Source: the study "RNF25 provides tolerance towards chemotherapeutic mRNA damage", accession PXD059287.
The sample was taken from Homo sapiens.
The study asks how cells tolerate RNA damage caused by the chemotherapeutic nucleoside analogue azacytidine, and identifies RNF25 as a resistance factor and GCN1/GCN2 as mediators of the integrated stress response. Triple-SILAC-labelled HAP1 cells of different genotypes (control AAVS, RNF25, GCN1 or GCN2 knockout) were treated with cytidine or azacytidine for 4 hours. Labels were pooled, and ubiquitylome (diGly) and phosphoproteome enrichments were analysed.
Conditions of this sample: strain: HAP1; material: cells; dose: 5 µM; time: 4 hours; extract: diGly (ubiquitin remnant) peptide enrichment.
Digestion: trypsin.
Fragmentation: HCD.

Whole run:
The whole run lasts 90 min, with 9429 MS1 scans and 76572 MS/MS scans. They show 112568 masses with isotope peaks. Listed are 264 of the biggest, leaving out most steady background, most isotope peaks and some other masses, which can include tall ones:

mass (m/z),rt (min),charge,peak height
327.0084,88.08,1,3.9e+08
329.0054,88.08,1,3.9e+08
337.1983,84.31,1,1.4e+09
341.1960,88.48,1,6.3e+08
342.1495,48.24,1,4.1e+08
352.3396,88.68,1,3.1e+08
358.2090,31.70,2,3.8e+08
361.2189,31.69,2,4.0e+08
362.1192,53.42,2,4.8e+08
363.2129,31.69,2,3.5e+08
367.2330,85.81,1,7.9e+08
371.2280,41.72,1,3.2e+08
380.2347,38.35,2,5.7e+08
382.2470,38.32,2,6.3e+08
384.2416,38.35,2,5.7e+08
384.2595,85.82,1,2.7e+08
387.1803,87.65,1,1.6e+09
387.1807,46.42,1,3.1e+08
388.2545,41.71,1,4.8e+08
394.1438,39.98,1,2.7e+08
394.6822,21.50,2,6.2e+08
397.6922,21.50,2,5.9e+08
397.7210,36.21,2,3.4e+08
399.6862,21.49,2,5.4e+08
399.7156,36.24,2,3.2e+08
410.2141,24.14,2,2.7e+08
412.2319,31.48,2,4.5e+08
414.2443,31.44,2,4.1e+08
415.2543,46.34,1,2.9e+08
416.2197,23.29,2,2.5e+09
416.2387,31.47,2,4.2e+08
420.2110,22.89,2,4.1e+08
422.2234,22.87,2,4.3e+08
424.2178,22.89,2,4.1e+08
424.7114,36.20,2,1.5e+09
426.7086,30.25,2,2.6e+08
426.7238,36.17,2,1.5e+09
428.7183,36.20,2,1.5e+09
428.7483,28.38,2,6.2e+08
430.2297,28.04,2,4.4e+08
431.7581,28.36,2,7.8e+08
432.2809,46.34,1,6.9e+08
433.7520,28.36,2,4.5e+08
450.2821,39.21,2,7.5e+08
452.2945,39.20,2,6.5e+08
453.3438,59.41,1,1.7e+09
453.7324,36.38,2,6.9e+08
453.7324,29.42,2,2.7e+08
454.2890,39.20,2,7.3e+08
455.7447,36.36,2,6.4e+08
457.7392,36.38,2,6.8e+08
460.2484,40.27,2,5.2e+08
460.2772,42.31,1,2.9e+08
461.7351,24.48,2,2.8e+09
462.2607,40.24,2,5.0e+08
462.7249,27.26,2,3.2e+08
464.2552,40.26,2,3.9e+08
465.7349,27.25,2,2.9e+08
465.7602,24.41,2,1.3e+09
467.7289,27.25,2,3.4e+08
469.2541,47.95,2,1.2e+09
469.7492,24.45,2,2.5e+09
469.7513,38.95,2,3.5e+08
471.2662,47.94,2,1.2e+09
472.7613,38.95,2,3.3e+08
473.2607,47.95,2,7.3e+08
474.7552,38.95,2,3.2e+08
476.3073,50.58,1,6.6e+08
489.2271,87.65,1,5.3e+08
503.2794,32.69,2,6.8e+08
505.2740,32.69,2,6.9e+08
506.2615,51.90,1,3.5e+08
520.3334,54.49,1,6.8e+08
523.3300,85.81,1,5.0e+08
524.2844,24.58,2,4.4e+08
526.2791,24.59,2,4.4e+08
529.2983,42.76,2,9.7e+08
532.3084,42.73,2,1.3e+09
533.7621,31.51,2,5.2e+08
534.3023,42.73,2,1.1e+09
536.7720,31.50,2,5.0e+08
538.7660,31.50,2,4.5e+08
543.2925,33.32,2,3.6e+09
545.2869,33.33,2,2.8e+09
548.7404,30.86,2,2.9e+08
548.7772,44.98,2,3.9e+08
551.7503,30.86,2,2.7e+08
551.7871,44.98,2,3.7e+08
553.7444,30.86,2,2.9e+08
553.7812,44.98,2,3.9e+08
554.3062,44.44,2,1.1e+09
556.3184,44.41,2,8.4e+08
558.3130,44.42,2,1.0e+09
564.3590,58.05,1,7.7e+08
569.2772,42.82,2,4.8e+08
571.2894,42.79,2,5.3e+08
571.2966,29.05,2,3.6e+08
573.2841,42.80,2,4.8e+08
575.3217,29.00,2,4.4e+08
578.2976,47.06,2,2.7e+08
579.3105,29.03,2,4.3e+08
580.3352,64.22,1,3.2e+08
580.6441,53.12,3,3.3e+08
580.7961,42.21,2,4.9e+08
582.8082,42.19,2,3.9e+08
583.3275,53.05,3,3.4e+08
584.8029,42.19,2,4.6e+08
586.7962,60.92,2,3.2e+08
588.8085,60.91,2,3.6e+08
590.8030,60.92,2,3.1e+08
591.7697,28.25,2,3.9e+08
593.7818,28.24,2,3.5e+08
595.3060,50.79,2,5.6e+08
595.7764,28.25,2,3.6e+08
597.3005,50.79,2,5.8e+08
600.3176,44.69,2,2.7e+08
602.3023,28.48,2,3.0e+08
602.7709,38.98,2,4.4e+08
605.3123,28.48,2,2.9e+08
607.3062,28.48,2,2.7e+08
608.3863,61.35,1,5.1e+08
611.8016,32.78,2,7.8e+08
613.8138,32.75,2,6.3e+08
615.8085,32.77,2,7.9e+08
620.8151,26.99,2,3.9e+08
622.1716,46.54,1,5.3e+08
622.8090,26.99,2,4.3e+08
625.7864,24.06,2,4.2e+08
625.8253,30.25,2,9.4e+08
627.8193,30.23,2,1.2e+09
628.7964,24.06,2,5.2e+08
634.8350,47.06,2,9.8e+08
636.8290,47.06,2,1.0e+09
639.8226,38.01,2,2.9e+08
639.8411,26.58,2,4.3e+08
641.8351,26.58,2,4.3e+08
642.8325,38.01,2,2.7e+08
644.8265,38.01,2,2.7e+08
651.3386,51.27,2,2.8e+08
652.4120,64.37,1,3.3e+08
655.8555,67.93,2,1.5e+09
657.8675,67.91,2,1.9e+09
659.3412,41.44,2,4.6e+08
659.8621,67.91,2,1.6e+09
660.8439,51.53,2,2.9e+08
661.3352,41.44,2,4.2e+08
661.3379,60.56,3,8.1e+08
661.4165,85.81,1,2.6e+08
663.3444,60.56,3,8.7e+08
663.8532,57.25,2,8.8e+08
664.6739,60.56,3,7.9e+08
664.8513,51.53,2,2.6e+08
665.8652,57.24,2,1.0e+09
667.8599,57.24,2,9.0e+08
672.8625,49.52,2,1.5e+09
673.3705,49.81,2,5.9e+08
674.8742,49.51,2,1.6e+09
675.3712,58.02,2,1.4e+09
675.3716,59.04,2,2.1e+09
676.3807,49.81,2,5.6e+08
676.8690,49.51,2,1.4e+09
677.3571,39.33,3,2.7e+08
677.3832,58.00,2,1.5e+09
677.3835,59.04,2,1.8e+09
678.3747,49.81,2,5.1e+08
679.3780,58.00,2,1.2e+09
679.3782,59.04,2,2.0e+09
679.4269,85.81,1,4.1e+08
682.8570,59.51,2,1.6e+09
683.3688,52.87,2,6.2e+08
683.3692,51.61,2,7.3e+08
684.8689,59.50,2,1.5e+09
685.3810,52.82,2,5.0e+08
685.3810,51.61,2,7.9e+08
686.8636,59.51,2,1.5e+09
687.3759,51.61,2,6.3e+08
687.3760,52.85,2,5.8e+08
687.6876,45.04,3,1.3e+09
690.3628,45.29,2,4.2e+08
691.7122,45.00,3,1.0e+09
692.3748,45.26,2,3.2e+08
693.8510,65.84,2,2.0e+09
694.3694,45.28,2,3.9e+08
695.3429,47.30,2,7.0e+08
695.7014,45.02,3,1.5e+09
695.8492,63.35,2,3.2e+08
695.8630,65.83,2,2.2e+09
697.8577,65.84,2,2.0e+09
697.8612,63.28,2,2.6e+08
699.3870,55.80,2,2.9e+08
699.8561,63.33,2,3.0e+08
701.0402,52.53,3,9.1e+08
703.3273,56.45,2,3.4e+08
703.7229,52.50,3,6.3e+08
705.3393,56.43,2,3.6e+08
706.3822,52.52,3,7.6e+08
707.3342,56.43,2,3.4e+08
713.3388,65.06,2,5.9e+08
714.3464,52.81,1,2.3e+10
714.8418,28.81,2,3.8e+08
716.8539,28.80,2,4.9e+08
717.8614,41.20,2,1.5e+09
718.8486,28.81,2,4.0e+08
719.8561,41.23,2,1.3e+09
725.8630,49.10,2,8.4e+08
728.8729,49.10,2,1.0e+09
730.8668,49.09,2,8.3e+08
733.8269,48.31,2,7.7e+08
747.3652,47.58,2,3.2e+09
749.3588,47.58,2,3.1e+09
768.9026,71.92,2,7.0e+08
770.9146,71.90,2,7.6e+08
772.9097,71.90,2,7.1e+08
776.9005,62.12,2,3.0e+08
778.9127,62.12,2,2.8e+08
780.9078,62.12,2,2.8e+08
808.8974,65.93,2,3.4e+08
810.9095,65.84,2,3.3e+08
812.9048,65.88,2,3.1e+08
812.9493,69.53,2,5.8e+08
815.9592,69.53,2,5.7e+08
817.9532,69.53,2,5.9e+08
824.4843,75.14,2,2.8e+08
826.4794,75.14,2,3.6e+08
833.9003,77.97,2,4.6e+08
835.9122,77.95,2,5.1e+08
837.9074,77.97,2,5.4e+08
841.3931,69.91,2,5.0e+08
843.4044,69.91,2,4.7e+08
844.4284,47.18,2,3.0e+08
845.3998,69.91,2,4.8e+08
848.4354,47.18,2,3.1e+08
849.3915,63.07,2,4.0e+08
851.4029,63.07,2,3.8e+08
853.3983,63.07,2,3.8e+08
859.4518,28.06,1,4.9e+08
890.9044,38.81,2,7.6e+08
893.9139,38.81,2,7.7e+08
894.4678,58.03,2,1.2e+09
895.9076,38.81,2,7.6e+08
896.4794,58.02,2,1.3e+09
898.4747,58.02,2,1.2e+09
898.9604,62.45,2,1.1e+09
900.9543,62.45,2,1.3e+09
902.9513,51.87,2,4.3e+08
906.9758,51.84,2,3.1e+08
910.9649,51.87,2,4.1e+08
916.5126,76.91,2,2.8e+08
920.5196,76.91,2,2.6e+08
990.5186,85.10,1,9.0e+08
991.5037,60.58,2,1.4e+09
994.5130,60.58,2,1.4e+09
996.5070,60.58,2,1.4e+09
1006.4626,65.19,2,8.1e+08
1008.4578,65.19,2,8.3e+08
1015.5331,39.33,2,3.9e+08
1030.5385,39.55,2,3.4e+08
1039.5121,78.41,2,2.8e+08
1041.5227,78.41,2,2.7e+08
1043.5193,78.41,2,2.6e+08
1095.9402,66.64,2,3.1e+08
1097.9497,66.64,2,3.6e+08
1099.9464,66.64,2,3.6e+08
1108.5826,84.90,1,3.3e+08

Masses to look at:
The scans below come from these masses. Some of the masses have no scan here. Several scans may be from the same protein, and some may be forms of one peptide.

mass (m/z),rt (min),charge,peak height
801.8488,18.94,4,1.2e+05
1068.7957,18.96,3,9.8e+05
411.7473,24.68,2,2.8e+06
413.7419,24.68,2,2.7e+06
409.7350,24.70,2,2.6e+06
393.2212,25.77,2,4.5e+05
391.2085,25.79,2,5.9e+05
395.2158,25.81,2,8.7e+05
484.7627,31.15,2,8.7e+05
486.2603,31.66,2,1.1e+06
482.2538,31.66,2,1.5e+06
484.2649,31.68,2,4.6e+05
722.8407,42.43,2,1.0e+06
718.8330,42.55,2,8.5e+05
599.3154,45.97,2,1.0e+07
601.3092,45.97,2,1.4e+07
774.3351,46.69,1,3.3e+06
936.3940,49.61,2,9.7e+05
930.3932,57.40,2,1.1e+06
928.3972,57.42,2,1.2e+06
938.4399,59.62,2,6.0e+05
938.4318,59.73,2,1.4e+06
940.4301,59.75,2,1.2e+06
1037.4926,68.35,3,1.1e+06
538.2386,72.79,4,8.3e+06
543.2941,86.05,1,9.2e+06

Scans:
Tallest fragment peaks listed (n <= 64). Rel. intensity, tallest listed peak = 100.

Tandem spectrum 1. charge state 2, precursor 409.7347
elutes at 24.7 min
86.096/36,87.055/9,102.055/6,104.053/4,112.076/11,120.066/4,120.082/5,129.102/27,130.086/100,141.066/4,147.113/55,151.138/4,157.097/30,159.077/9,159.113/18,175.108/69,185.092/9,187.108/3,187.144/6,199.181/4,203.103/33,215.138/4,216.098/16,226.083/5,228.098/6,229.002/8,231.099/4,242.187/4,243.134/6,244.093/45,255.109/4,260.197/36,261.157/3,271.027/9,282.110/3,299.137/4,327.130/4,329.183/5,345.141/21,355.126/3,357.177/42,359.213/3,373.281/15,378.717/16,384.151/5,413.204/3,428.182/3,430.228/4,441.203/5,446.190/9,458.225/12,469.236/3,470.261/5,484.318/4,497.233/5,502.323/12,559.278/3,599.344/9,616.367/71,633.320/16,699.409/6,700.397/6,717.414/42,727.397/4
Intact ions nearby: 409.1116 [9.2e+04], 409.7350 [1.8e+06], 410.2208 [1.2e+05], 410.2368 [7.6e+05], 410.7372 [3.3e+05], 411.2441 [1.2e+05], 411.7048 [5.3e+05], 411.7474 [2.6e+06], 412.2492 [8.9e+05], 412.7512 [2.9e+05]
Candidate: TTNEIIK (confidence 0.99)
Protein: Outer kinetochore KNL1 complex subunit KNL1 (KNL1, Q8NG31)
Peak assignments:
| m/z | ion |
|---|---|
| 147.113 | y1 +K |
| 260.197 | y2 +I |
| 373.281 | y3 +I |
| 502.323 | y4 +E |
| 616.367 | y5 +N |
| 717.414 | y6 +T |
| 359.213 | y6²⁺ |
| 203.103 | b2 +TT |
| 446.190 | b4 +NE |
| 559.278 | b5 +I |
| 129.102 | y1-H2O |
| 130.086 | y1-NH3 |
| 242.187 | y2-H2O |
| 484.318 | y4-H2O |
| 599.344 | y5-NH3 |
| 699.409 | y6-H2O |
| 185.092 | b2-H2O |
| 299.137 | b3-H2O |
| 428.182 | b4-H2O |
| 175.108 | a2 |
| 215.138 | int EI-CO |
| 216.098 | int TN |
| 226.083 | int NE-H2O |
| 243.134 | int EI |
| 244.093 | int NE |
| 327.130 | int TNE-H2O |
| 345.141 | int TNE |
| 357.177 | int NEI |
| 458.225 | int TNEI |
| 470.261 | int NEII |
| 86.096 | imm. L/I |
| 87.055 | imm. N |
| 102.055 | imm. E |

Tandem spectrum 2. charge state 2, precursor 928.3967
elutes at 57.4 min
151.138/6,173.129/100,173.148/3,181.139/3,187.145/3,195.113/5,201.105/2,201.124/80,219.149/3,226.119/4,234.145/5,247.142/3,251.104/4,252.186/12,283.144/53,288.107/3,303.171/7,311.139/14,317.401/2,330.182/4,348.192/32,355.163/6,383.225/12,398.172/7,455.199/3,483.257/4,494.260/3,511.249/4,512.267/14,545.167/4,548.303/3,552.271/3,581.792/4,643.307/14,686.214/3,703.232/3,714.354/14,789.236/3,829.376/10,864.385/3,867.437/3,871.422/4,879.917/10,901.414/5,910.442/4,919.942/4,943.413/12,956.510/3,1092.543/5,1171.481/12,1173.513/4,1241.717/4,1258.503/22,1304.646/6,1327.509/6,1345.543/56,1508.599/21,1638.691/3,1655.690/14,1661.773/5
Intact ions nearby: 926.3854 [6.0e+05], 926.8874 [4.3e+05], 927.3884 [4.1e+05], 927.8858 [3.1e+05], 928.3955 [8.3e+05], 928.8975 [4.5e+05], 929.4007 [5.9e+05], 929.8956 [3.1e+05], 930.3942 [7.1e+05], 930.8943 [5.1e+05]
Candidate: TVFYSSC[+125.0477]NDAMEMTK[+4.0251] (confidence 0.90)
Protein: Outer kinetochore KNL1 complex subunit KNL1 (KNL1, Q8NG31)
Peak assignments:
| m/z | ion |
|---|---|
| 151.138 | y1 +K[+4.0251] |
| 252.186 | y2 +T |
| 383.225 | y3 +M |
| 512.267 | y4 +E |
| 643.307 | y5 +M |
| 714.354 | y6 +A |
| 829.376 | y7 +D |
| 943.413 | y8 +N |
| 1171.481 | y9 +C[+125.0477] |
| 1258.503 | y10 +S |
| 1345.543 | y11 +S |
| 1508.599 | y12 +Y |
| 1655.690 | y13 +F |
| 201.124 | b2 +TV |
| 348.192 | b3 +F |
| 511.249 | b4 +Y |
| 494.260 | y4-H2O |
| 330.182 | b3-H2O |
| 1327.509 | b11-NH3 |
| 173.129 | a2 |
| 483.257 | a4 |
| 219.149 | int VF-CO |
| 247.142 | int VF |
| 251.104 | int YS |
| 283.144 | int FY-CO |
| 311.139 | int FY |
| 398.172 | int FYS |
| 545.167 | int SC[+125.0477]ND |

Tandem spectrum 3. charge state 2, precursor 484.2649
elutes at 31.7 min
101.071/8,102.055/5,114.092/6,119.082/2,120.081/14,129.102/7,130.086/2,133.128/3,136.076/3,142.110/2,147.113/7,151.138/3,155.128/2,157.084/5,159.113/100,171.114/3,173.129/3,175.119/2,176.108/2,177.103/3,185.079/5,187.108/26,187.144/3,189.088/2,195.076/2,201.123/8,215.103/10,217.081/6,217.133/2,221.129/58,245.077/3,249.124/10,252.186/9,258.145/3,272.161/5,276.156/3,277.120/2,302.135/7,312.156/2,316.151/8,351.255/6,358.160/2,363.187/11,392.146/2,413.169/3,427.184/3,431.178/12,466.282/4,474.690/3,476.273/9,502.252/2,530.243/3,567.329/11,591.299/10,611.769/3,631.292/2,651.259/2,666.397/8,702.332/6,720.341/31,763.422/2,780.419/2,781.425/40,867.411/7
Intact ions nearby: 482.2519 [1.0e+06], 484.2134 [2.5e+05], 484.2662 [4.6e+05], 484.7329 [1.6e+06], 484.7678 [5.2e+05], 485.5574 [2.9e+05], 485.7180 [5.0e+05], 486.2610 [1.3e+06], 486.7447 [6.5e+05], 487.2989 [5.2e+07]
Candidate: SVDVTDVTK(+4) (confidence 0.99)
Protein: Lysine-specific demethylase PHF2 (PHF2, O75151)
Peak assignments:
| m/z | ion |
|---|---|
| 151.138 | y1 +K(+4) |
| 252.186 | y2 +T |
| 351.255 | y3 +V |
| 466.282 | y4 +D |
| 567.329 | y5 +T |
| 666.397 | y6 +V |
| 781.425 | y7 +D |
| 187.108 | b2 +SV |
| 302.135 | b3 +D |
| 502.252 | b5 +VT |
| 133.128 | y1-H2O |
| 159.113 | a2 |
| 173.129 | int VT-CO |
| 189.088 | int TD-CO |
| 201.123 | int VT |
| 215.103 | int VD |
| 217.081 | int TD |
| 316.151 | int DVT |
| 431.178 | int DVTD |

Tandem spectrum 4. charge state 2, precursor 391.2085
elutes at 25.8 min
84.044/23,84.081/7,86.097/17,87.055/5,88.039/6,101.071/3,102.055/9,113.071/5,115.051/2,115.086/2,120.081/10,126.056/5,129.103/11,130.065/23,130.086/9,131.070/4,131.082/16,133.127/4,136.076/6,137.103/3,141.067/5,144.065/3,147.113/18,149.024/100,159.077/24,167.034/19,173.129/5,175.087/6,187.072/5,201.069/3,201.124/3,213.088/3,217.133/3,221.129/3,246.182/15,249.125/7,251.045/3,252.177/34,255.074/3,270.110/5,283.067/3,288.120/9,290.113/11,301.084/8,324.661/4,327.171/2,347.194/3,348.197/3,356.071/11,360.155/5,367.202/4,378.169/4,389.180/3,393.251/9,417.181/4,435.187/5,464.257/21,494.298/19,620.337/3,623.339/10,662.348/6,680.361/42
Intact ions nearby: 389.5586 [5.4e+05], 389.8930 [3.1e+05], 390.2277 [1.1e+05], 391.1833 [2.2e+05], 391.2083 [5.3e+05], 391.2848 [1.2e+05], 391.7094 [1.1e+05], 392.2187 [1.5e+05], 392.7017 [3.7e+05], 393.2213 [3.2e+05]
Candidate: TGETFVK (confidence 0.99)
Protein: Dedicator of cytokinesis protein 1 (DOCK1, Q14185)
Peak assignments:
| m/z | ion |
|---|---|
| 147.113 | y1 +K |
| 246.182 | y2 +V |
| 393.251 | y3 +F |
| 494.298 | y4 +T |
| 623.339 | y5 +E |
| 680.361 | y6 +G |
| 159.077 | b2 +TG |
| 288.120 | b3 +E |
| 129.103 | y1-H2O |
| 130.086 | y1-NH3 |
| 662.348 | y6-H2O |
| 141.067 | b2-H2O |
| 270.110 | b3-H2O |
| 131.082 | a2 |
| 360.155 | int ETF-H2O |
| 378.169 | int ETF |
| 435.187 | int GETF |
| 84.044 | imm. E-H2O |
| 84.081 | imm. K-NH3 |
| 102.055 | imm. E |
| 120.081 | imm. F |

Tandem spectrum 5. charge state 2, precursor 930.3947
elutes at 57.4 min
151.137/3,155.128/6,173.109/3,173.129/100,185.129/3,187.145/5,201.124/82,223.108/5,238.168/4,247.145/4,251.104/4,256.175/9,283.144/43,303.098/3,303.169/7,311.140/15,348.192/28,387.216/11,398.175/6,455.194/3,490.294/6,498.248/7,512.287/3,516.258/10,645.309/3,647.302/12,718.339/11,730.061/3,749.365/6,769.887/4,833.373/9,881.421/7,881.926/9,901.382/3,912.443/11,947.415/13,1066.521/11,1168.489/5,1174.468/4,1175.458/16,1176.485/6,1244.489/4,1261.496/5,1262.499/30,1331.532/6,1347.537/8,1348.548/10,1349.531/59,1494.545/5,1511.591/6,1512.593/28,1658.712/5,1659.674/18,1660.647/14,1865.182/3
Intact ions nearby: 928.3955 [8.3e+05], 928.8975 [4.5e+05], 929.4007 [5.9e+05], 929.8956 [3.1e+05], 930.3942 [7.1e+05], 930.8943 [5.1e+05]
Compared with scan 2, the neutral mass is about 4.00 Da heavier. Shared peaks include scan 2's b2 and b3. Shifted by that mass: scan 2's y1 to 155.128, y2 to 256.175, y3 to 387.216, y4 to 516.258, y5 to 647.302.
Candidate: TVFYSSC[+125.0477]NDAMEMTK[+8.0142] (confidence 0.90)
Protein: Outer kinetochore KNL1 complex subunit KNL1 (KNL1, Q8NG31)
Peak assignments:
| m/z | ion |
|---|---|
| 155.128 | y1 +K[+8.0142] |
| 256.175 | y2 +T |
| 387.216 | y3 +M |
| 516.258 | y4 +E |
| 647.302 | y5 +M |
| 718.339 | y6 +A |
| 833.373 | y7 +D |
| 947.415 | y8 +N |
| 1175.458 | y9 +C[+125.0477] |
| 1262.499 | y10 +S |
| 1349.531 | y11 +S |
| 1512.593 | y12 +Y |
| 1659.674 | y13 +F |
| 201.124 | b2 +TV |
| 348.192 | b3 +F |
| 238.168 | y2-H2O |
| 498.248 | y4-H2O |
| 1244.489 | y10-H2O |
| 1331.532 | y11-H2O |
| 173.129 | a2 |
| 223.108 | int YS-CO |
| 247.145 | int VF |
| 251.104 | int YS |
| 283.144 | int FY-CO |
| 311.140 | int FY |
| 398.175 | int FYS |

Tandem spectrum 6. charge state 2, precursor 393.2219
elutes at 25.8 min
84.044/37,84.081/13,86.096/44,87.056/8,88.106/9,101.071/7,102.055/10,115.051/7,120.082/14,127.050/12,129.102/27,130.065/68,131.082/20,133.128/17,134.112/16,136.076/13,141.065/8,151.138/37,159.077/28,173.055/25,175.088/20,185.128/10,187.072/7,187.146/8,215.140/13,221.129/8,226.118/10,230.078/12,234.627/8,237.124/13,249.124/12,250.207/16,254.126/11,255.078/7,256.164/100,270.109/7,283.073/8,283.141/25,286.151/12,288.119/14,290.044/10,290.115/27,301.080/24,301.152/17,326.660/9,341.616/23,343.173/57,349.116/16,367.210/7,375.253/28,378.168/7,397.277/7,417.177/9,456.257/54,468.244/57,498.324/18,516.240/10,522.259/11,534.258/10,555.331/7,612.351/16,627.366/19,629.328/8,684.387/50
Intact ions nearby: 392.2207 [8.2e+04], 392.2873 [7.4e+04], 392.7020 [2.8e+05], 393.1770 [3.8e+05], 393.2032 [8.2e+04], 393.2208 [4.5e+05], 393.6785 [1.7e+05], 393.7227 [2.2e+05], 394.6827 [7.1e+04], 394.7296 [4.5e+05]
Relative to scan 4, this peptide measures about 4.03 Da heavier. Shared peaks include that scan's b2 and b3. Moved by the same mass: scan 4's y1 to 151.138, y2 to 250.207, y3 to 397.277, y4 to 498.324, y5 to 627.366.
Candidate: TGETFVK(+4) (confidence 0.99)
Protein: Dedicator of cytokinesis protein 1 (DOCK1, Q14185)
Peak assignments:
| m/z | ion |
|---|---|
| 151.138 | y1 +K(+4) |
| 250.207 | y2 +V |
| 397.277 | y3 +F |
| 498.324 | y4 +T |
| 627.366 | y5 +E |
| 684.387 | y6 +G |
| 159.077 | b2 +TG |
| 288.119 | b3 +E |
| 133.128 | y1-H2O |
| 134.112 | y1-NH3 |
| 141.065 | b2-H2O |
| 270.109 | b3-H2O |
| 131.082 | a2 |
| 378.168 | int ETF |
| 84.044 | imm. E-H2O |
| 102.055 | imm. E |
| 120.082 | imm. F |

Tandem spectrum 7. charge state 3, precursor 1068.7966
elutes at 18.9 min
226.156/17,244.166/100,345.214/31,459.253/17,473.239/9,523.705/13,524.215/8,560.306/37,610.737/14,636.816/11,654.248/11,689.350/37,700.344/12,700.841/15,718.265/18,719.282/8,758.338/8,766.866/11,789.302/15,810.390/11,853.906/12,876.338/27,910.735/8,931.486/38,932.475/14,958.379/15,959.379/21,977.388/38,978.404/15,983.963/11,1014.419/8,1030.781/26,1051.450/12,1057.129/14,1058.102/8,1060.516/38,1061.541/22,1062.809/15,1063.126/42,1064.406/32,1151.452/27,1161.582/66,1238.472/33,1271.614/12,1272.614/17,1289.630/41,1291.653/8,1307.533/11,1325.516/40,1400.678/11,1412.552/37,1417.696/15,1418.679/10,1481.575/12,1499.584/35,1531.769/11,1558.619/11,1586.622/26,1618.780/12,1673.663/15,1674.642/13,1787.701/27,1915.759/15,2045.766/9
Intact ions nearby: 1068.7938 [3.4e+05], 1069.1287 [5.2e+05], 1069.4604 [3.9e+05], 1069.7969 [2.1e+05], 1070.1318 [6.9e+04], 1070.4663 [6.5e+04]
Candidate: (ac)-SDDDSRASTSSSSSSSSNQQTEK(gg)ETNTPK (confidence 0.99)
Protein: Ubiquitin-conjugating enzyme E2 E1 (UBE2E1, P51965)
Peak assignments:
| m/z | ion |
|---|---|
| 244.166 | y2 +PK |
| 345.214 | y3 +T |
| 459.253 | y4 +N |
| 560.306 | y5 +T |
| 689.350 | y6 +E |
| 931.486 | y7 +K(gg) |
| 1060.516 | y8 +E |
| 1161.582 | y9 +T |
| 1289.630 | y10 +Q |
| 1417.696 | y11 +Q |
| 1531.769 | y12 +N |
| 1618.780 | y13 +S |
| 983.963 | y17²⁺ |
| 718.265 | b6 |
| 789.302 | b7 +A |
| 876.338 | b8 +S |
| 977.388 | b9 +T |
| 1064.406 | b10 +S |
| 1151.452 | b11 +S |
| 1238.472 | b12 +S |
| 1325.516 | b13 +S |
| 1412.552 | b14 +S |
| 1499.584 | b15 +S |
| 1586.622 | b16 +S |
| 1673.663 | b17 +S |
| 1787.701 | b18 +N |
| 1915.759 | b19 +Q |
| 958.379 | b19²⁺ |
| 226.156 | y2-H2O |
| 1271.614 | y10-H2O |
| 1272.614 | y10-NH3 |
| 636.816 | y10-NH3²⁺ |
| 1400.678 | y11-NH3 |
| 700.344 | y11-H2O²⁺ |
| 700.841 | y11-NH3²⁺ |
| 959.379 | b9-H2O |
| 523.705 | b10-H2O²⁺ |
| 610.737 | b12-H2O²⁺ |
| 654.248 | b13-H2O²⁺ |
| 1481.575 | b15-H2O |
| 1558.619 | a16 |
| 1062.809 | precursor-H2O³⁺ |
| 1063.126 | precursor-NH3³⁺ |
| 473.239 | int TEK(gg) |

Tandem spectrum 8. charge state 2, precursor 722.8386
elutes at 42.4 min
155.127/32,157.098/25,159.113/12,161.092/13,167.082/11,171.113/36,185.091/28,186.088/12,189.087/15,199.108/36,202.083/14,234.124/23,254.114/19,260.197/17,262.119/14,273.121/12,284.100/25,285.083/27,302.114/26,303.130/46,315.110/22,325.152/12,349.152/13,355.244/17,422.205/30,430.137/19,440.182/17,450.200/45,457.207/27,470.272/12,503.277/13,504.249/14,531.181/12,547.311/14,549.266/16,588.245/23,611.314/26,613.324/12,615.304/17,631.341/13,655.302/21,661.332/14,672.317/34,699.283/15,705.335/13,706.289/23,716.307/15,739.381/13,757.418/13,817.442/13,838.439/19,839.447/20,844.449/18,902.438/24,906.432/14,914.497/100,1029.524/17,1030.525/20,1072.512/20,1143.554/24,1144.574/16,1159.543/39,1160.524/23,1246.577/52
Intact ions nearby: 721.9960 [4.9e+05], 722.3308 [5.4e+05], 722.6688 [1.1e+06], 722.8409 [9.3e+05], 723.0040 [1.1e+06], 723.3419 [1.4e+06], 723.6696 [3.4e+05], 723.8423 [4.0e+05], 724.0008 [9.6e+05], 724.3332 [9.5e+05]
Candidate: TPSSC[+125.0477]SSSLDSIK[+8.0142] (confidence 0.90)
Protein: Outer kinetochore KNL1 complex subunit KNL1 (KNL1, Q8NG31)
Peak assignments:
| m/z | ion |
|---|---|
| 155.127 | y1 +K[+8.0142] |
| 355.244 | y3 +SI |
| 470.272 | y4 +D |
| 757.418 | y7 +SSL |
| 844.449 | y8 +S |
| 1072.512 | y9 +C[+125.0477] |
| 1159.543 | y10 +S |
| 1246.577 | y11 +S |
| 672.317 | y12²⁺ +P |
| 199.108 | b2 +TP |
| 171.113 | a2 |

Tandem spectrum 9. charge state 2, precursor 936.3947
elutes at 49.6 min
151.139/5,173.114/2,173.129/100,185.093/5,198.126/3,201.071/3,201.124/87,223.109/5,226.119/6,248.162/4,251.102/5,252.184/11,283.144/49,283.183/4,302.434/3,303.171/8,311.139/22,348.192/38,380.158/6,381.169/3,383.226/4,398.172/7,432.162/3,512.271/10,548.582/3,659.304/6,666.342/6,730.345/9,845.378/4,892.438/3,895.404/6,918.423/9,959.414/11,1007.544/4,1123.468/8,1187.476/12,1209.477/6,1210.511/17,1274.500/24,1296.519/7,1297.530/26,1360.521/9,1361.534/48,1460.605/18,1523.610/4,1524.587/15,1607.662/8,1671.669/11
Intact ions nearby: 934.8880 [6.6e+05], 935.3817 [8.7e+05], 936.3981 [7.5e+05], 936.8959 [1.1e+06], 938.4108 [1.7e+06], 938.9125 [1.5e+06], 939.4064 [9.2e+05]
Against scan 2, this peptide measures about 16.00 Da heavier. The peaks in common include that scan's b2, b3, y1, y2, y3 and y4. Moved by the same mass: that scan's y5 to 659.304, y6 to 730.345, y7 to 845.378, y8 to 959.414, y9 to 1187.476.
Candidate: TVFYSSC[+125.0477]NDAM[+15.9949]EMTK[+4.0251] (confidence 0.90)
Protein: Outer kinetochore KNL1 complex subunit KNL1 (KNL1, Q8NG31)
Peak assignments:
| m/z | ion |
|---|---|
| 151.139 | y1 +K[+4.0251] |
| 252.184 | y2 +T |
| 383.226 | y3 +M |
| 512.271 | y4 +E |
| 659.304 | y5 +M[+15.9949] |
| 730.345 | y6 +A |
| 845.378 | y7 +D |
| 959.414 | y8 +N |
| 1187.476 | y9 +C[+125.0477] |
| 1274.500 | y10 +S |
| 1361.534 | y11 +S |
| 1524.587 | y12 +Y |
| 1671.669 | y13 +F |
| 201.124 | b2 +TV |
| 348.192 | b3 +F |
| 1360.521 | b11 |
| 666.342 | y6-CH4SO |
| 1123.468 | y9-CH4SO |
| 1210.511 | y10-CH4SO |
| 1297.530 | y11-CH4SO |
| 1460.605 | y12-CH4SO |
| 1607.662 | y13-CH4SO |
| 1296.519 | b11-CH4SO |
| 173.129 | a2 |
| 223.109 | int YS-CO |
| 251.102 | int YS |
| 283.144 | int FY-CO |
| 311.139 | int FY |
| 380.158 | int FYS-H2O |
| 398.172 | int FYS |

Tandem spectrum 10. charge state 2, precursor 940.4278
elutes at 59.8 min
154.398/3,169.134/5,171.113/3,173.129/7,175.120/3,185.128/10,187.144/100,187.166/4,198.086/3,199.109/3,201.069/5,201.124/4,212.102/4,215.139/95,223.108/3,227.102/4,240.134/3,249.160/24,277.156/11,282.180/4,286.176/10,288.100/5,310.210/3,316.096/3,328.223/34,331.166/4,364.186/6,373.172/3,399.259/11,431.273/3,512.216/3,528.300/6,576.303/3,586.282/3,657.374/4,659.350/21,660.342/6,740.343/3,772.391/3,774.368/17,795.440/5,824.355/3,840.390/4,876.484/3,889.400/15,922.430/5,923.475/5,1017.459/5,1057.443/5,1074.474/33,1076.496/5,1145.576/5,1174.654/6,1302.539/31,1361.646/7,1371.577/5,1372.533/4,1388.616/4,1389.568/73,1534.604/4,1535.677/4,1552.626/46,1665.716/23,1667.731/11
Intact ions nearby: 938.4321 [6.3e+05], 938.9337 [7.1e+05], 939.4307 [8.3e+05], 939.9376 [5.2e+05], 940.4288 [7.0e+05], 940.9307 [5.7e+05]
Candidate: TILYSC[+125.0477]GQDDMEITR[+10.0083] (confidence 0.90)
Protein: Outer kinetochore KNL1 complex subunit KNL1 (KNL1, Q8NG31)
Peak assignments:
| m/z | ion |
|---|---|
| 185.128 | y1 +R[+10.0083] |
| 286.176 | y2 +T |
| 399.259 | y3 +I |
| 528.300 | y4 +E |
| 659.350 | y5 +M |
| 774.368 | y6 +D |
| 889.400 | y7 +D |
| 1017.459 | y8 +Q |
| 1074.474 | y9 +G |
| 1302.539 | y10 +C[+125.0477] |
| 1389.568 | y11 +S |
| 1552.626 | y12 +Y |
| 1665.716 | y13 +L |
| 215.139 | b2 +TI |
| 328.223 | b3 +L |
| 1057.443 | y9-NH3 |
| 1372.533 | y11-NH3 |
| 1534.604 | y12-H2O |
| 824.355 | y13-H2O²⁺ |
| 310.210 | b3-H2O |
| 187.144 | a2 |
| 249.160 | int LY-CO |
| 277.156 | int LY |
| 288.100 | int SC[+125.0477]-CO |
| 316.096 | int SC[+125.0477] |
| 364.186 | int LYS |

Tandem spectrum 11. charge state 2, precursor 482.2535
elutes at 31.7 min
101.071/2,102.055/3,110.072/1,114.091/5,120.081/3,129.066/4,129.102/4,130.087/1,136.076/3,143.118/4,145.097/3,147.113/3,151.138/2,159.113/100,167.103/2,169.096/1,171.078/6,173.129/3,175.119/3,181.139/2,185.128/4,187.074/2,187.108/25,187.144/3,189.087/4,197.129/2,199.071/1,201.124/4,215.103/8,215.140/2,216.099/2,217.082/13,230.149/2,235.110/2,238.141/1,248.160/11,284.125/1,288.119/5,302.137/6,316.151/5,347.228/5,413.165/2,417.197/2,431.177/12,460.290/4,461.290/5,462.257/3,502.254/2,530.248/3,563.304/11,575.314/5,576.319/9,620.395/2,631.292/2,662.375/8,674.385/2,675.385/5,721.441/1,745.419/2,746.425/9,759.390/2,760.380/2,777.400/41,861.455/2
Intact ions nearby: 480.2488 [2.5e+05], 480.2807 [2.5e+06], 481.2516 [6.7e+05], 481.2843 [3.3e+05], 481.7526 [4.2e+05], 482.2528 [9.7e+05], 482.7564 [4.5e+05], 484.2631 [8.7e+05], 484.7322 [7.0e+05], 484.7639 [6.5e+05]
Compared with scan 3, the neutral mass is about 4.02 Da lighter. Recurring here: scan 3's b2, b3 and b5. Moved by the same mass: scan 3's y1 to 147.113, y2 to 248.160, y3 to 347.228, y4 to 462.257, y5 to 563.304.
Candidate: SVDVTDVTK (confidence 0.99)
Protein: Lysine-specific demethylase PHF2 (PHF2, O75151)
Peak assignments:
| m/z | ion |
|---|---|
| 147.113 | y1 +K |
| 248.160 | y2 +T |
| 347.228 | y3 +V |
| 462.257 | y4 +D |
| 563.304 | y5 +T |
| 662.375 | y6 +V |
| 777.400 | y7 +D |
| 187.108 | b2 +SV |
| 302.137 | b3 +D |
| 502.254 | b5 +VT |
| 129.102 | y1-H2O |
| 130.087 | y1-NH3 |
| 230.149 | y2-H2O |
| 759.390 | y7-H2O |
| 760.380 | y7-NH3 |
| 169.096 | b2-H2O |
| 284.125 | b3-H2O |
| 159.113 | a2 |
| 173.129 | int VT-CO |
| 201.124 | int VT |
| 215.103 | int VD |
| 316.151 | int DVT |
| 417.197 | int TDVT |
| 431.177 | int DVTD |
Looks chimeric with: TDAVDSVVR, 2+, precursor 481.25. Ions: y1 175.119, b2 217.082, b3 288.119, y4 460.290, y5 575.314, y6 674.385, y7 745.419

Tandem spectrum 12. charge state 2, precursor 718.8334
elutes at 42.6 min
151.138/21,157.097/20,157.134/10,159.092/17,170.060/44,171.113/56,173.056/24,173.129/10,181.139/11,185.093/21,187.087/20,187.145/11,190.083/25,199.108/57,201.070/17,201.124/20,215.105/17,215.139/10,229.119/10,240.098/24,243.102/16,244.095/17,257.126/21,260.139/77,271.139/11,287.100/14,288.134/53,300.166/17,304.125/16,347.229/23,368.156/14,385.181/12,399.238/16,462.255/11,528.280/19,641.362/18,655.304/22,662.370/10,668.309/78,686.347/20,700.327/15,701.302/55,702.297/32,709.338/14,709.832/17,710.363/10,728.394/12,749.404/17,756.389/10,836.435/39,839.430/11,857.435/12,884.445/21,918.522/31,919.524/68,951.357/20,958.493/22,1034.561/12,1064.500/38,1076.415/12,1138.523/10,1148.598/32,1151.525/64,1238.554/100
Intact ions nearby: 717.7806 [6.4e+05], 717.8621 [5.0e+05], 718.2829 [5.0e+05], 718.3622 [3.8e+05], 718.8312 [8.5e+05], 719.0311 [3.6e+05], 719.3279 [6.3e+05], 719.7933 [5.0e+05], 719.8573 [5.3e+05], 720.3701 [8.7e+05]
Compared with scan 8, the neutral mass is about 8.01 Da lighter. The peaks in common include that scan's b2. Moved by the same mass: that scan's y3 to 347.229, y4 to 462.255, y7 to 749.404, y8 to 836.435, y9 to 1064.500.
Candidate: TPSSC[+125.0477]SSSLDSIK (confidence 0.90)
Protein: Outer kinetochore KNL1 complex subunit KNL1 (KNL1, Q8NG31)
Peak assignments:
| m/z | ion |
|---|---|
| 347.229 | y3 +SIK |
| 462.255 | y4 +D |
| 662.370 | y6 +SL |
| 749.404 | y7 +S |
| 836.435 | y8 +S |
| 1064.500 | y9 +C[+125.0477] |
| 1151.525 | y10 +S |
| 1238.554 | y11 +S |
| 668.309 | y12²⁺ +P |
| 199.108 | b2 +TP |
| 171.113 | a2 |
| 709.832 | precursor-H2O²⁺ |

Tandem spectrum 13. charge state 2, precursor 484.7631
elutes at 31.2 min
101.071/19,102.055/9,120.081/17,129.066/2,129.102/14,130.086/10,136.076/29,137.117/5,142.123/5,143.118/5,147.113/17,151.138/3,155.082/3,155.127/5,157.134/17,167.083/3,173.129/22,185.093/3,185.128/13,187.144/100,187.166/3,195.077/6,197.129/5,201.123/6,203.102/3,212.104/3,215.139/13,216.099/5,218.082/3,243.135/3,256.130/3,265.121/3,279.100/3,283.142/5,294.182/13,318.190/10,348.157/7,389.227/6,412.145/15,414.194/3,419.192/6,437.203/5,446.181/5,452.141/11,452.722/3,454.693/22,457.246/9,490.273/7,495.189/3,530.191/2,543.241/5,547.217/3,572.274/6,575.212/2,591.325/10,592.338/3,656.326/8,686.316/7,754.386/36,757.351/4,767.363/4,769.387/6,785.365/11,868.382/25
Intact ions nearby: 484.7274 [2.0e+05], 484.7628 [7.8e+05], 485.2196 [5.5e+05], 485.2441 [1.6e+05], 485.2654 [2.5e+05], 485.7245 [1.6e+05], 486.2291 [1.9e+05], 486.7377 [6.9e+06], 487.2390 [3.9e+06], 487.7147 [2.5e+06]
Candidate: TIYTTAYK(+8) (confidence 0.99)
Protein: Dedicator of cytokinesis protein 1 (DOCK1, Q14185)
Peak assignments:
| m/z | ion |
|---|---|
| 155.127 | y1 +K(+8) |
| 318.190 | y2 +Y |
| 389.227 | y3 +A |
| 490.273 | y4 +T |
| 591.325 | y5 +T |
| 754.386 | y6 +Y |
| 215.139 | b2 +TI |
| 137.117 | y1-H2O |
| 197.129 | b2-H2O |
| 187.144 | a2 |
| 437.203 | int YTTA |
| 136.076 | imm. Y |

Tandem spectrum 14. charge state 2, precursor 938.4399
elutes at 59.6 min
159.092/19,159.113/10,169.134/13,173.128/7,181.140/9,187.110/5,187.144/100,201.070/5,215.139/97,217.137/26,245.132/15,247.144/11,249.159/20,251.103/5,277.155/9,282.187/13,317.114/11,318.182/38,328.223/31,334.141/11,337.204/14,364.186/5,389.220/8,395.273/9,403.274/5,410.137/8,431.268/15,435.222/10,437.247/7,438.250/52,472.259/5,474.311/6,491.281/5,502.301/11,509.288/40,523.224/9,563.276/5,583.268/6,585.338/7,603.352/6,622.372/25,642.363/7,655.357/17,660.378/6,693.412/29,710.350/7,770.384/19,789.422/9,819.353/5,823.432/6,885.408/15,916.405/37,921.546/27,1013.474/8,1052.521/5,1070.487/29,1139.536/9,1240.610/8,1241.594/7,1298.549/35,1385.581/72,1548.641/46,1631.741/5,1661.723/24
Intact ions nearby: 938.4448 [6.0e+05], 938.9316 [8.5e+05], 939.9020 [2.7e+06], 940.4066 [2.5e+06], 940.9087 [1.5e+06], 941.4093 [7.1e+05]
Compared with scan 10, the neutral mass is about 3.98 Da lighter. The peaks in common include that scan's b2 and b3. Shifted by that mass: scan 10's y6 to 770.384, y7 to 885.408, y8 to 1013.474, y9 to 1070.487, y10 to 1298.549.
Candidate: TILYSC[+125.0477]GQDDMEITR[+6.0201] (confidence 0.90)
Protein: Outer kinetochore KNL1 complex subunit KNL1 (KNL1, Q8NG31)
Peak assignments:
| m/z | ion |
|---|---|
| 181.140 | y1 +R[+6.0201] |
| 282.187 | y2 +T |
| 395.273 | y3 +I |
| 655.357 | y5 +ME |
| 770.384 | y6 +D |
| 885.408 | y7 +D |
| 1013.474 | y8 +Q |
| 1070.487 | y9 +G |
| 1298.549 | y10 +C[+125.0477] |
| 1385.581 | y11 +S |
| 1548.641 | y12 +Y |
| 1661.723 | y13 +L |
| 215.139 | b2 +TI |
| 328.223 | b3 +L |
| 491.281 | b4 +Y |
| 187.144 | a2 |
| 249.159 | int LY-CO |
| 251.103 | int YS |
| 277.155 | int LY |
| 364.186 | int LYS |

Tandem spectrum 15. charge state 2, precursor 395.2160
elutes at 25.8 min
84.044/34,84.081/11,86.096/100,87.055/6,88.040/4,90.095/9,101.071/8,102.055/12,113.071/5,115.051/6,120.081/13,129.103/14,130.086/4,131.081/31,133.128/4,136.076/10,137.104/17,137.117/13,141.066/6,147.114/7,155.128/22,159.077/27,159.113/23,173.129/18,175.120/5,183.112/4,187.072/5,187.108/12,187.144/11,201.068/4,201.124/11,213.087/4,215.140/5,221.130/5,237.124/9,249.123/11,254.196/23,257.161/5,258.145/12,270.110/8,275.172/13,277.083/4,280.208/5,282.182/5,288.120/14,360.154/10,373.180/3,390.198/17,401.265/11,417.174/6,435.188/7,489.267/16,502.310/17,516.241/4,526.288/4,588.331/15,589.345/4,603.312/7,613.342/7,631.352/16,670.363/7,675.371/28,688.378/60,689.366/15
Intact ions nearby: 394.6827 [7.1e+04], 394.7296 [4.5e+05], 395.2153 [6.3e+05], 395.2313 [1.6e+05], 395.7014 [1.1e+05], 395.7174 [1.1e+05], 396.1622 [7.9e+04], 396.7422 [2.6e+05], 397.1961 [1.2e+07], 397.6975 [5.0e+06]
Against scan 4, the neutral mass is about 8.01 Da heavier. Shared peaks include scan 4's b2 and b3. Moved by the same mass: scan 4's y1 to 155.128, y2 to 254.196, y3 to 401.265, y4 to 502.310, y5 to 631.352.
Candidate: TGETFVK(+8) (confidence 0.99)
Protein: Dedicator of cytokinesis protein 1 (DOCK1, Q14185)
Peak assignments:
| m/z | ion |
|---|---|
| 155.128 | y1 +K(+8) |
| 254.196 | y2 +V |
| 401.265 | y3 +F |
| 502.310 | y4 +T |
| 631.352 | y5 +E |
| 688.378 | y6 +G |
| 159.077 | b2 +TG |
| 288.120 | b3 +E |
| 137.117 | y1-H2O |
| 613.342 | y5-H2O |
| 670.363 | y6-H2O |
| 141.066 | b2-H2O |
| 270.110 | b3-H2O |
| 131.081 | a2 |
| 435.188 | int GETF |
| 84.044 | imm. E-H2O |
| 102.055 | imm. E |
| 120.081 | imm. F |

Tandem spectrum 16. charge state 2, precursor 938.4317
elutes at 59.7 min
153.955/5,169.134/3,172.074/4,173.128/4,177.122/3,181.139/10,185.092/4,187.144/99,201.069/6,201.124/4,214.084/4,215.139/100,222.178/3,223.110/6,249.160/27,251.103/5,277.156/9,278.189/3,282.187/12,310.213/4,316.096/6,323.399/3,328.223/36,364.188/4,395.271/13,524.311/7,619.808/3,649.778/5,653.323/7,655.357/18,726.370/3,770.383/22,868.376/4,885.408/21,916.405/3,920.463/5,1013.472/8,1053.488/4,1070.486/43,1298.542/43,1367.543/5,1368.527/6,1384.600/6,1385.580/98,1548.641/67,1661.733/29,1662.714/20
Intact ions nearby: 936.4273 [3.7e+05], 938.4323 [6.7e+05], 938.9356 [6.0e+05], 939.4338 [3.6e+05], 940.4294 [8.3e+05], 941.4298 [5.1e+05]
Same precursor as scan 14 and at about the same time. Shared peaks include scan 14's y6, y7, y8, y9, y10, y11, y12 and y13.
Candidate: TILYSC[+125.0477]GQDDMEITR[+6.0201] (confidence 0.90)
Protein: Outer kinetochore KNL1 complex subunit KNL1 (KNL1, Q8NG31)
Peak assignments:
| m/z | ion |
|---|---|
| 181.139 | y1 +R[+6.0201] |
| 282.187 | y2 +T |
| 395.271 | y3 +I |
| 524.311 | y4 +E |
| 655.357 | y5 +M |
| 770.383 | y6 +D |
| 885.408 | y7 +D |
| 1013.472 | y8 +Q |
| 1070.486 | y9 +G |
| 1298.542 | y10 +C[+125.0477] |
| 649.778 | y10²⁺ |
| 1385.580 | y11 +S |
| 1548.641 | y12 +Y |
| 1661.733 | y13 +L |
| 215.139 | b2 +TI |
| 328.223 | b3 +L |
| 868.376 | y7-NH3 |
| 310.213 | b3-H2O |
| 187.144 | a2 |
| 223.110 | int YS-CO |
| 249.160 | int LY-CO |
| 251.103 | int YS |
| 277.156 | int LY |
| 316.096 | int SC[+125.0477] |
| 364.188 | int LYS |

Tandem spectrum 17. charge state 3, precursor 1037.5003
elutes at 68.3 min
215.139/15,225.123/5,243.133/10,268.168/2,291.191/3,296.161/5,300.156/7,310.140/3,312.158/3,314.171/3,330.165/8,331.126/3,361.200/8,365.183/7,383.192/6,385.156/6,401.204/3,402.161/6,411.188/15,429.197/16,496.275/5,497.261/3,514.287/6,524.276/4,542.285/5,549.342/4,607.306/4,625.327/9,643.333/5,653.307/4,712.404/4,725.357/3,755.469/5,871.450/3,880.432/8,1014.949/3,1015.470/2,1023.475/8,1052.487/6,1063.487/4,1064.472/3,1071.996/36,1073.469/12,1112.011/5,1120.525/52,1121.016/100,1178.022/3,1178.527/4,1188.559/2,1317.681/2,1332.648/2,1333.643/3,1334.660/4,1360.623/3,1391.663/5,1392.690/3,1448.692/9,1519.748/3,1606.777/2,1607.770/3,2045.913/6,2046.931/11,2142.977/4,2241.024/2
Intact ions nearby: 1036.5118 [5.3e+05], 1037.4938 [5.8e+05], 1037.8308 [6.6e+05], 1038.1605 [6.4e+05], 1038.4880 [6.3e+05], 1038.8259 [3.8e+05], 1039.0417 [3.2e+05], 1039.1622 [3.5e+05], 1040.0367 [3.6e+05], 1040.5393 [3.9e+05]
Candidate: ELADITLDPPPNC[+125.0477]SAGPK[+114.0429]GDNIYEWR (confidence 0.90)
Protein: Ubiquitin-conjugating enzyme E2 E1 (UBE2E1, P51965)
Peak assignments:
| m/z | ion |
|---|---|
| 361.200 | y2 +WR |
| 653.307 | y4 +YE |
| 880.432 | y6 +NI |
| 1052.487 | y8 +GD |
| 1391.663 | y10 +PK[+114.0429] |
| 1448.692 | y11 +G |
| 1519.748 | y12 +A |
| 1606.777 | y13 +S |
| 2045.913 | y16 +PNC[+125.0477] |
| 1023.475 | y16²⁺ |
| 2142.977 | y17 +P |
| 1071.996 | y17²⁺ |
| 1120.525 | y18²⁺ +P |
| 1178.022 | y19²⁺ +D |
| 243.133 | b2 +EL |
| 314.171 | b3 +A |
| 429.197 | b4 +D |
| 542.285 | b5 +I |
| 643.333 | b6 +T |
| 871.450 | b8 +LD |
| 1014.949 | y16-NH3²⁺ |
| 1063.487 | y17-NH3²⁺ |
| 1112.011 | y18-NH3²⁺ |
| 1332.648 | y22-H2O²⁺ |
| 225.123 | b2-H2O |
| 296.161 | b3-H2O |
| 411.188 | b4-H2O |
| 524.276 | b5-H2O |
| 625.327 | b6-H2O |
| 215.139 | a2 |
| 401.204 | a4 |
| 514.287 | a5 |
| 300.156 | int LAD |
| 310.140 | int DPP |
| 312.158 | int DIT-H2O |
| 330.165 | int DIT |
| 1178.527 | y19²⁺+i |
| 1607.770 | y13+i |
| 2046.931 | y16+i |

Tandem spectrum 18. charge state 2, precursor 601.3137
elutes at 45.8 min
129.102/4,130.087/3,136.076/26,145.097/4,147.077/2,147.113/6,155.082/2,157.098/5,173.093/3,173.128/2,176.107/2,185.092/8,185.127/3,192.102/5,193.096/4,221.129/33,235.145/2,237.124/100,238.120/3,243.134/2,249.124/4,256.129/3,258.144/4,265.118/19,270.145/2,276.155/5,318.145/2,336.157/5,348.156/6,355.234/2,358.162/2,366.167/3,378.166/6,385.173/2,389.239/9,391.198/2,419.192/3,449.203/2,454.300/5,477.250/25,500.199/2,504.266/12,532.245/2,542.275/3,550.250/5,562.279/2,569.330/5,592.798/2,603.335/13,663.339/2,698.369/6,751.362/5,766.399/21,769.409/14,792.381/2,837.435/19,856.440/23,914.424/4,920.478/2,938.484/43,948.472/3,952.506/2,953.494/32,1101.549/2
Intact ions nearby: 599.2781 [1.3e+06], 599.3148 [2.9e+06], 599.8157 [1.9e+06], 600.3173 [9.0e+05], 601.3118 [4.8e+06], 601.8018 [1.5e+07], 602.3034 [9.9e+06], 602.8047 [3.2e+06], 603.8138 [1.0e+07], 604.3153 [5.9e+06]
Candidate: TFPSAEDVVAR(+10) (confidence 0.90)
Protein: Lysine-specific demethylase PHF2 (PHF2, O75151)
Peak assignments:
| m/z | ion |
|---|---|
| 185.127 | y1 +R(+10) |
| 355.234 | y3 +VA |
| 454.300 | y4 +V |
| 569.330 | y5 +D |
| 698.369 | y6 +E |
| 769.409 | y7 +A |
| 856.440 | y8 +S |
| 953.494 | y9 +P |
| 477.250 | y9²⁺ |
| 249.124 | b2 +TF |
| 542.275 | y10-NH3²⁺ |
| 221.129 | a2 |
| 592.798 | precursor-NH3²⁺ |
| 238.120 | int PSA-H2O |
| 256.129 | int PSA |
| 385.173 | int PSAE |
| 500.199 | int PSAED |

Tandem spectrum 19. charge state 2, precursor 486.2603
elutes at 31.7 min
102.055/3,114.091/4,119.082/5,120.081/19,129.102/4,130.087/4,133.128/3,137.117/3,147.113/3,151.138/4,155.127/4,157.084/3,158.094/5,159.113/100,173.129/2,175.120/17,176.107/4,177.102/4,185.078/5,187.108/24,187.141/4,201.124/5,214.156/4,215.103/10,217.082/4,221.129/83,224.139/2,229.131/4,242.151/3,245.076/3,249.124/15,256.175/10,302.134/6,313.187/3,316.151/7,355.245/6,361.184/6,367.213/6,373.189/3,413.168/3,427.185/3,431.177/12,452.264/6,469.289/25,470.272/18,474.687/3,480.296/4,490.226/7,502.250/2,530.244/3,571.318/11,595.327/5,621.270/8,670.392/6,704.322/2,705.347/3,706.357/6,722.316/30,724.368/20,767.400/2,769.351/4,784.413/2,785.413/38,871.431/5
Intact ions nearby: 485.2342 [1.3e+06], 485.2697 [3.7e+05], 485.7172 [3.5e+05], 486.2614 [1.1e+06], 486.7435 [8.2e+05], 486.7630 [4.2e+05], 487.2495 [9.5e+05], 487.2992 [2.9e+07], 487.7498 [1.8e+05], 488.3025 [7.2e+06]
Relative to scan 11, the neutral mass is about 8.01 Da heavier. Shared peaks include that scan's b2, b3 and b5. Moved by the same mass: that scan's y1 to 155.127, y2 to 256.175, y3 to 355.245, y4 to 470.272, y5 to 571.318.
Candidate: SVDVTDVTK(+8) (confidence 0.99)
Protein: Lysine-specific demethylase PHF2 (PHF2, O75151)
Peak assignments:
| m/z | ion |
|---|---|
| 155.127 | y1 +K(+8) |
| 256.175 | y2 +T |
| 355.245 | y3 +V |
| 470.272 | y4 +D |
| 571.318 | y5 +T |
| 670.392 | y6 +V |
| 785.413 | y7 +D |
| 187.108 | b2 +SV |
| 302.134 | b3 +D |
| 502.250 | b5 +VT |
| 137.117 | y1-H2O |
| 452.264 | y4-H2O |
| 767.400 | y7-H2O |
| 159.113 | a2 |
| 316.151 | int DVT |
| 431.177 | int DVTD |

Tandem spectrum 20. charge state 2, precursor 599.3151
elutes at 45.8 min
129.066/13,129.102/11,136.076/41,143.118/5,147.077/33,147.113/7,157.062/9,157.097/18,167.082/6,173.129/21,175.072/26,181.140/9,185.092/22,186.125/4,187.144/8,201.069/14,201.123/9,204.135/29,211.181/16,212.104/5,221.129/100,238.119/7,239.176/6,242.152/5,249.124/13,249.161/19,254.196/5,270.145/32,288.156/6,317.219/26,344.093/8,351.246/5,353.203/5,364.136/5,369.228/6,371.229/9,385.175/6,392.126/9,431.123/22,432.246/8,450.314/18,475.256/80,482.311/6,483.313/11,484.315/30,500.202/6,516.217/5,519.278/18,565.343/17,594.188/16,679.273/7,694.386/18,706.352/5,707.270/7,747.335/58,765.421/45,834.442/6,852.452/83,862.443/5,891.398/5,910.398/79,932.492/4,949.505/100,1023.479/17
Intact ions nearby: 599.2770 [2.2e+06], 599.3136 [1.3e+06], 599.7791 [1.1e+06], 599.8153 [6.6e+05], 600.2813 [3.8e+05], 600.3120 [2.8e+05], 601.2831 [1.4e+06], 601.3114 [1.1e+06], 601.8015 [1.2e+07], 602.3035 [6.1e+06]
Relative to scan 18, the neutral mass is about 4.00 Da lighter. Recurring here: that scan's b2. Shifted by that mass: scan 18's y3 to 351.246, y4 to 450.314, y5 to 565.343, y6 to 694.386, y7 to 765.421.
Candidate: TFPSAEDVVAR(+6) (confidence 0.99)
Protein: Lysine-specific demethylase PHF2 (PHF2, O75151)
Peak assignments:
| m/z | ion |
|---|---|
| 181.140 | y1 +R(+6) |
| 351.246 | y3 +VA |
| 450.314 | y4 +V |
| 565.343 | y5 +D |
| 694.386 | y6 +E |
| 765.421 | y7 +A |
| 852.452 | y8 +S |
| 949.505 | y9 +P |
| 475.256 | y9²⁺ |
| 249.124 | b2 +TF |
| 834.442 | y8-H2O |
| 221.129 | a2 |
| 385.175 | int PSAE |
| 500.202 | int PSAED |

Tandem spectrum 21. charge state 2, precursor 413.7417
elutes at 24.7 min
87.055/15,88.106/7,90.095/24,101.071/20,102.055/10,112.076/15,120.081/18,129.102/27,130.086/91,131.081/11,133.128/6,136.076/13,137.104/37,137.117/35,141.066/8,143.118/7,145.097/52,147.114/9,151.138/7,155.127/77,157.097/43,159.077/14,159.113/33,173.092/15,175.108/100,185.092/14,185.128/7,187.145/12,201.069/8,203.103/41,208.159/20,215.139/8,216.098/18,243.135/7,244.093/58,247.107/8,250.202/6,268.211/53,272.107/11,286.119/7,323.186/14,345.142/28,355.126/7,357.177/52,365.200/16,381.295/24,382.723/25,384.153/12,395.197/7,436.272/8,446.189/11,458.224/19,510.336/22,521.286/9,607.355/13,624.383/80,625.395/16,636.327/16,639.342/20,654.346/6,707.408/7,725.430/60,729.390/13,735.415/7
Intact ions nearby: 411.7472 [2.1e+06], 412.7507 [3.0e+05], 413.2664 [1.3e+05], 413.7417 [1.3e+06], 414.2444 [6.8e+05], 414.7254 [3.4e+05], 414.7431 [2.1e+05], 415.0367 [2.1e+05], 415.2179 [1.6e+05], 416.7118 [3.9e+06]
Against scan 1, the neutral mass is about 8.01 Da heavier. Recurring here: scan 1's b2 and b4. Shifted by that mass: scan 1's y1 to 155.127, y2 to 268.211, y3 to 381.295, y4 to 510.336, y5 to 624.383.
Candidate: TTNEIIK(+8) (confidence 0.99)
Protein: Outer kinetochore KNL1 complex subunit KNL1 (KNL1, Q8NG31)
Peak assignments:
| m/z | ion |
|---|---|
| 155.127 | y1 +K(+8) |
| 268.211 | y2 +I |
| 381.295 | y3 +I |
| 510.336 | y4 +E |
| 624.383 | y5 +N |
| 725.430 | y6 +T |
| 203.103 | b2 +TT |
| 446.189 | b4 +NE |
| 137.117 | y1-H2O |
| 250.202 | y2-H2O |
| 607.355 | y5-NH3 |
| 185.092 | b2-H2O |
| 654.346 | b6-H2O |
| 175.108 | a2 |
| 345.142 | int TNE |
| 357.177 | int NEI |
| 458.224 | int TNEI |
| 87.055 | imm. N |
| 102.055 | imm. E |

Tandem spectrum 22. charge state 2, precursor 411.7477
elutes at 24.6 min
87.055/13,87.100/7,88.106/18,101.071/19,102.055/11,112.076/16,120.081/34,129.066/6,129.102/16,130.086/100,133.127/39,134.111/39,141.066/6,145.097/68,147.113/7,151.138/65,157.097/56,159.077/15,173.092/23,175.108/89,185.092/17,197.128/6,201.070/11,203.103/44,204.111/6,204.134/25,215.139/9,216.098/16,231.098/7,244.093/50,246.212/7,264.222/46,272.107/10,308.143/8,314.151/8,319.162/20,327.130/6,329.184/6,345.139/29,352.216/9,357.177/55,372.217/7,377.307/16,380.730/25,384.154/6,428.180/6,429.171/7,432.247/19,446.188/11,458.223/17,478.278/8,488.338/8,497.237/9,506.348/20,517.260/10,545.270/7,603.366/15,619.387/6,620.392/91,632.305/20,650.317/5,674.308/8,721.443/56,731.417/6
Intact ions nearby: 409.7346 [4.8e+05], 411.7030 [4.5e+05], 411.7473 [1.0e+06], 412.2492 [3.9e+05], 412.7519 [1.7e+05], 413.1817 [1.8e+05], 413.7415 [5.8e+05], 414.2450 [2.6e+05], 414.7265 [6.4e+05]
Compared with scan 1, the neutral mass is about 4.03 Da heavier. Shared peaks include that scan's b2 and b4. Shifted by that mass: scan 1's y1 to 151.138, y2 to 264.222, y3 to 377.307, y4 to 506.348, y5 to 620.392.
Candidate: TTNEIIK(+4) (confidence 0.99)
Protein: Outer kinetochore KNL1 complex subunit KNL1 (KNL1, Q8NG31)
Peak assignments:
| m/z | ion |
|---|---|
| 151.138 | y1 +K(+4) |
| 264.222 | y2 +I |
| 377.307 | y3 +I |
| 506.348 | y4 +E |
| 620.392 | y5 +N |
| 721.443 | y6 +T |
| 203.103 | b2 +TT |
| 446.188 | b4 +NE |
| 133.127 | y1-H2O |
| 134.111 | y1-NH3 |
| 246.212 | y2-H2O |
| 488.338 | y4-H2O |
| 603.366 | y5-NH3 |
| 352.216 | y6-H2O²⁺ |
| 185.092 | b2-H2O |
| 428.180 | b4-H2O |
| 175.108 | a2 |
| 327.130 | int TNE-H2O |
| 345.139 | int TNE |
| 357.177 | int NEI |
| 458.223 | int TNEI |
| 87.055 | imm. N |
| 102.055 | imm. E |

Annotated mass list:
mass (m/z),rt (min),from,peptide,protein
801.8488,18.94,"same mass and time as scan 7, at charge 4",(ac)-SDDDSRASTSSSSSSSSNQQTEK(gg)ETNTPK,UBE2E1
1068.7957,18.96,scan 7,(ac)-SDDDSRASTSSSSSSSSNQQTEK(gg)ETNTPK,UBE2E1
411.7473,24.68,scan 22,TTNEIIK(+4),KNL1
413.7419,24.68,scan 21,TTNEIIK(+8),KNL1
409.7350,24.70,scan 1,TTNEIIK,KNL1
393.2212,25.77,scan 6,TGETFVK(+4),DOCK1
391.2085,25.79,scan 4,TGETFVK,DOCK1
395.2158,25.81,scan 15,TGETFVK(+8),DOCK1
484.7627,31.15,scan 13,TIYTTAYK(+8),DOCK1
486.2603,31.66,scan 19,SVDVTDVTK(+8),PHF2
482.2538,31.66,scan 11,SVDVTDVTK,PHF2
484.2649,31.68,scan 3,SVDVTDVTK(+4),PHF2
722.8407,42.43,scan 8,TPSSC[+125.0477]SSSLDSIK[+8.0142],KNL1
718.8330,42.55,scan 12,TPSSC[+125.0477]SSSLDSIK,KNL1
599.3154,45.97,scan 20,TFPSAEDVVAR(+6),PHF2
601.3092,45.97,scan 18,TFPSAEDVVAR(+10),PHF2
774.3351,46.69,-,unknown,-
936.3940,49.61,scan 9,TVFYSSC[+125.0477]NDAM[+15.9949]EMTK[+4.0251],KNL1
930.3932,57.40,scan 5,TVFYSSC[+125.0477]NDAMEMTK[+8.0142],KNL1
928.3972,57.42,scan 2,TVFYSSC[+125.0477]NDAMEMTK[+4.0251],KNL1
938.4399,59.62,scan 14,TILYSC[+125.0477]GQDDMEITR[+6.0201],KNL1
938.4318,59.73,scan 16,TILYSC[+125.0477]GQDDMEITR[+6.0201],KNL1
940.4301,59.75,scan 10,TILYSC[+125.0477]GQDDMEITR[+10.0083],KNL1
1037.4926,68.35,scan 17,ELADITLDPPPNC[+125.0477]SAGPK[+114.0429]GDNIYEWR,UBE2E1
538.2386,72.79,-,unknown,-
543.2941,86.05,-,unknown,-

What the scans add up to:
- Scans 1, 2, 5, 8, 9, 10, 12, 14, 16, 21 and 22: 4 peptides of Outer kinetochore KNL1 complex subunit KNL1 (KNL1, Q8NG31). These scans cover residues 453-467, 1142-1156, 1266-1272 and 1843-1855 of its 2342 residues.
- Scans 3, 11, 18, 19 and 20: 2 peptides of Lysine-specific demethylase PHF2 (PHF2, O75151). These scans cover residues 97-107 and 158-166 of its 1096 residues.
- Scans 4, 6, 13 and 15: 2 peptides of Dedicator of cytokinesis protein 1 (DOCK1, Q14185). These scans cover residues 1166-1172 and 1462-1469 of its 1865 residues.
- Scans 7 and 17: 2 peptides of Ubiquitin-conjugating enzyme E2 E1 (UBE2E1, P51965). These scans cover residues 2-30 and 55-80 of its 193 residues.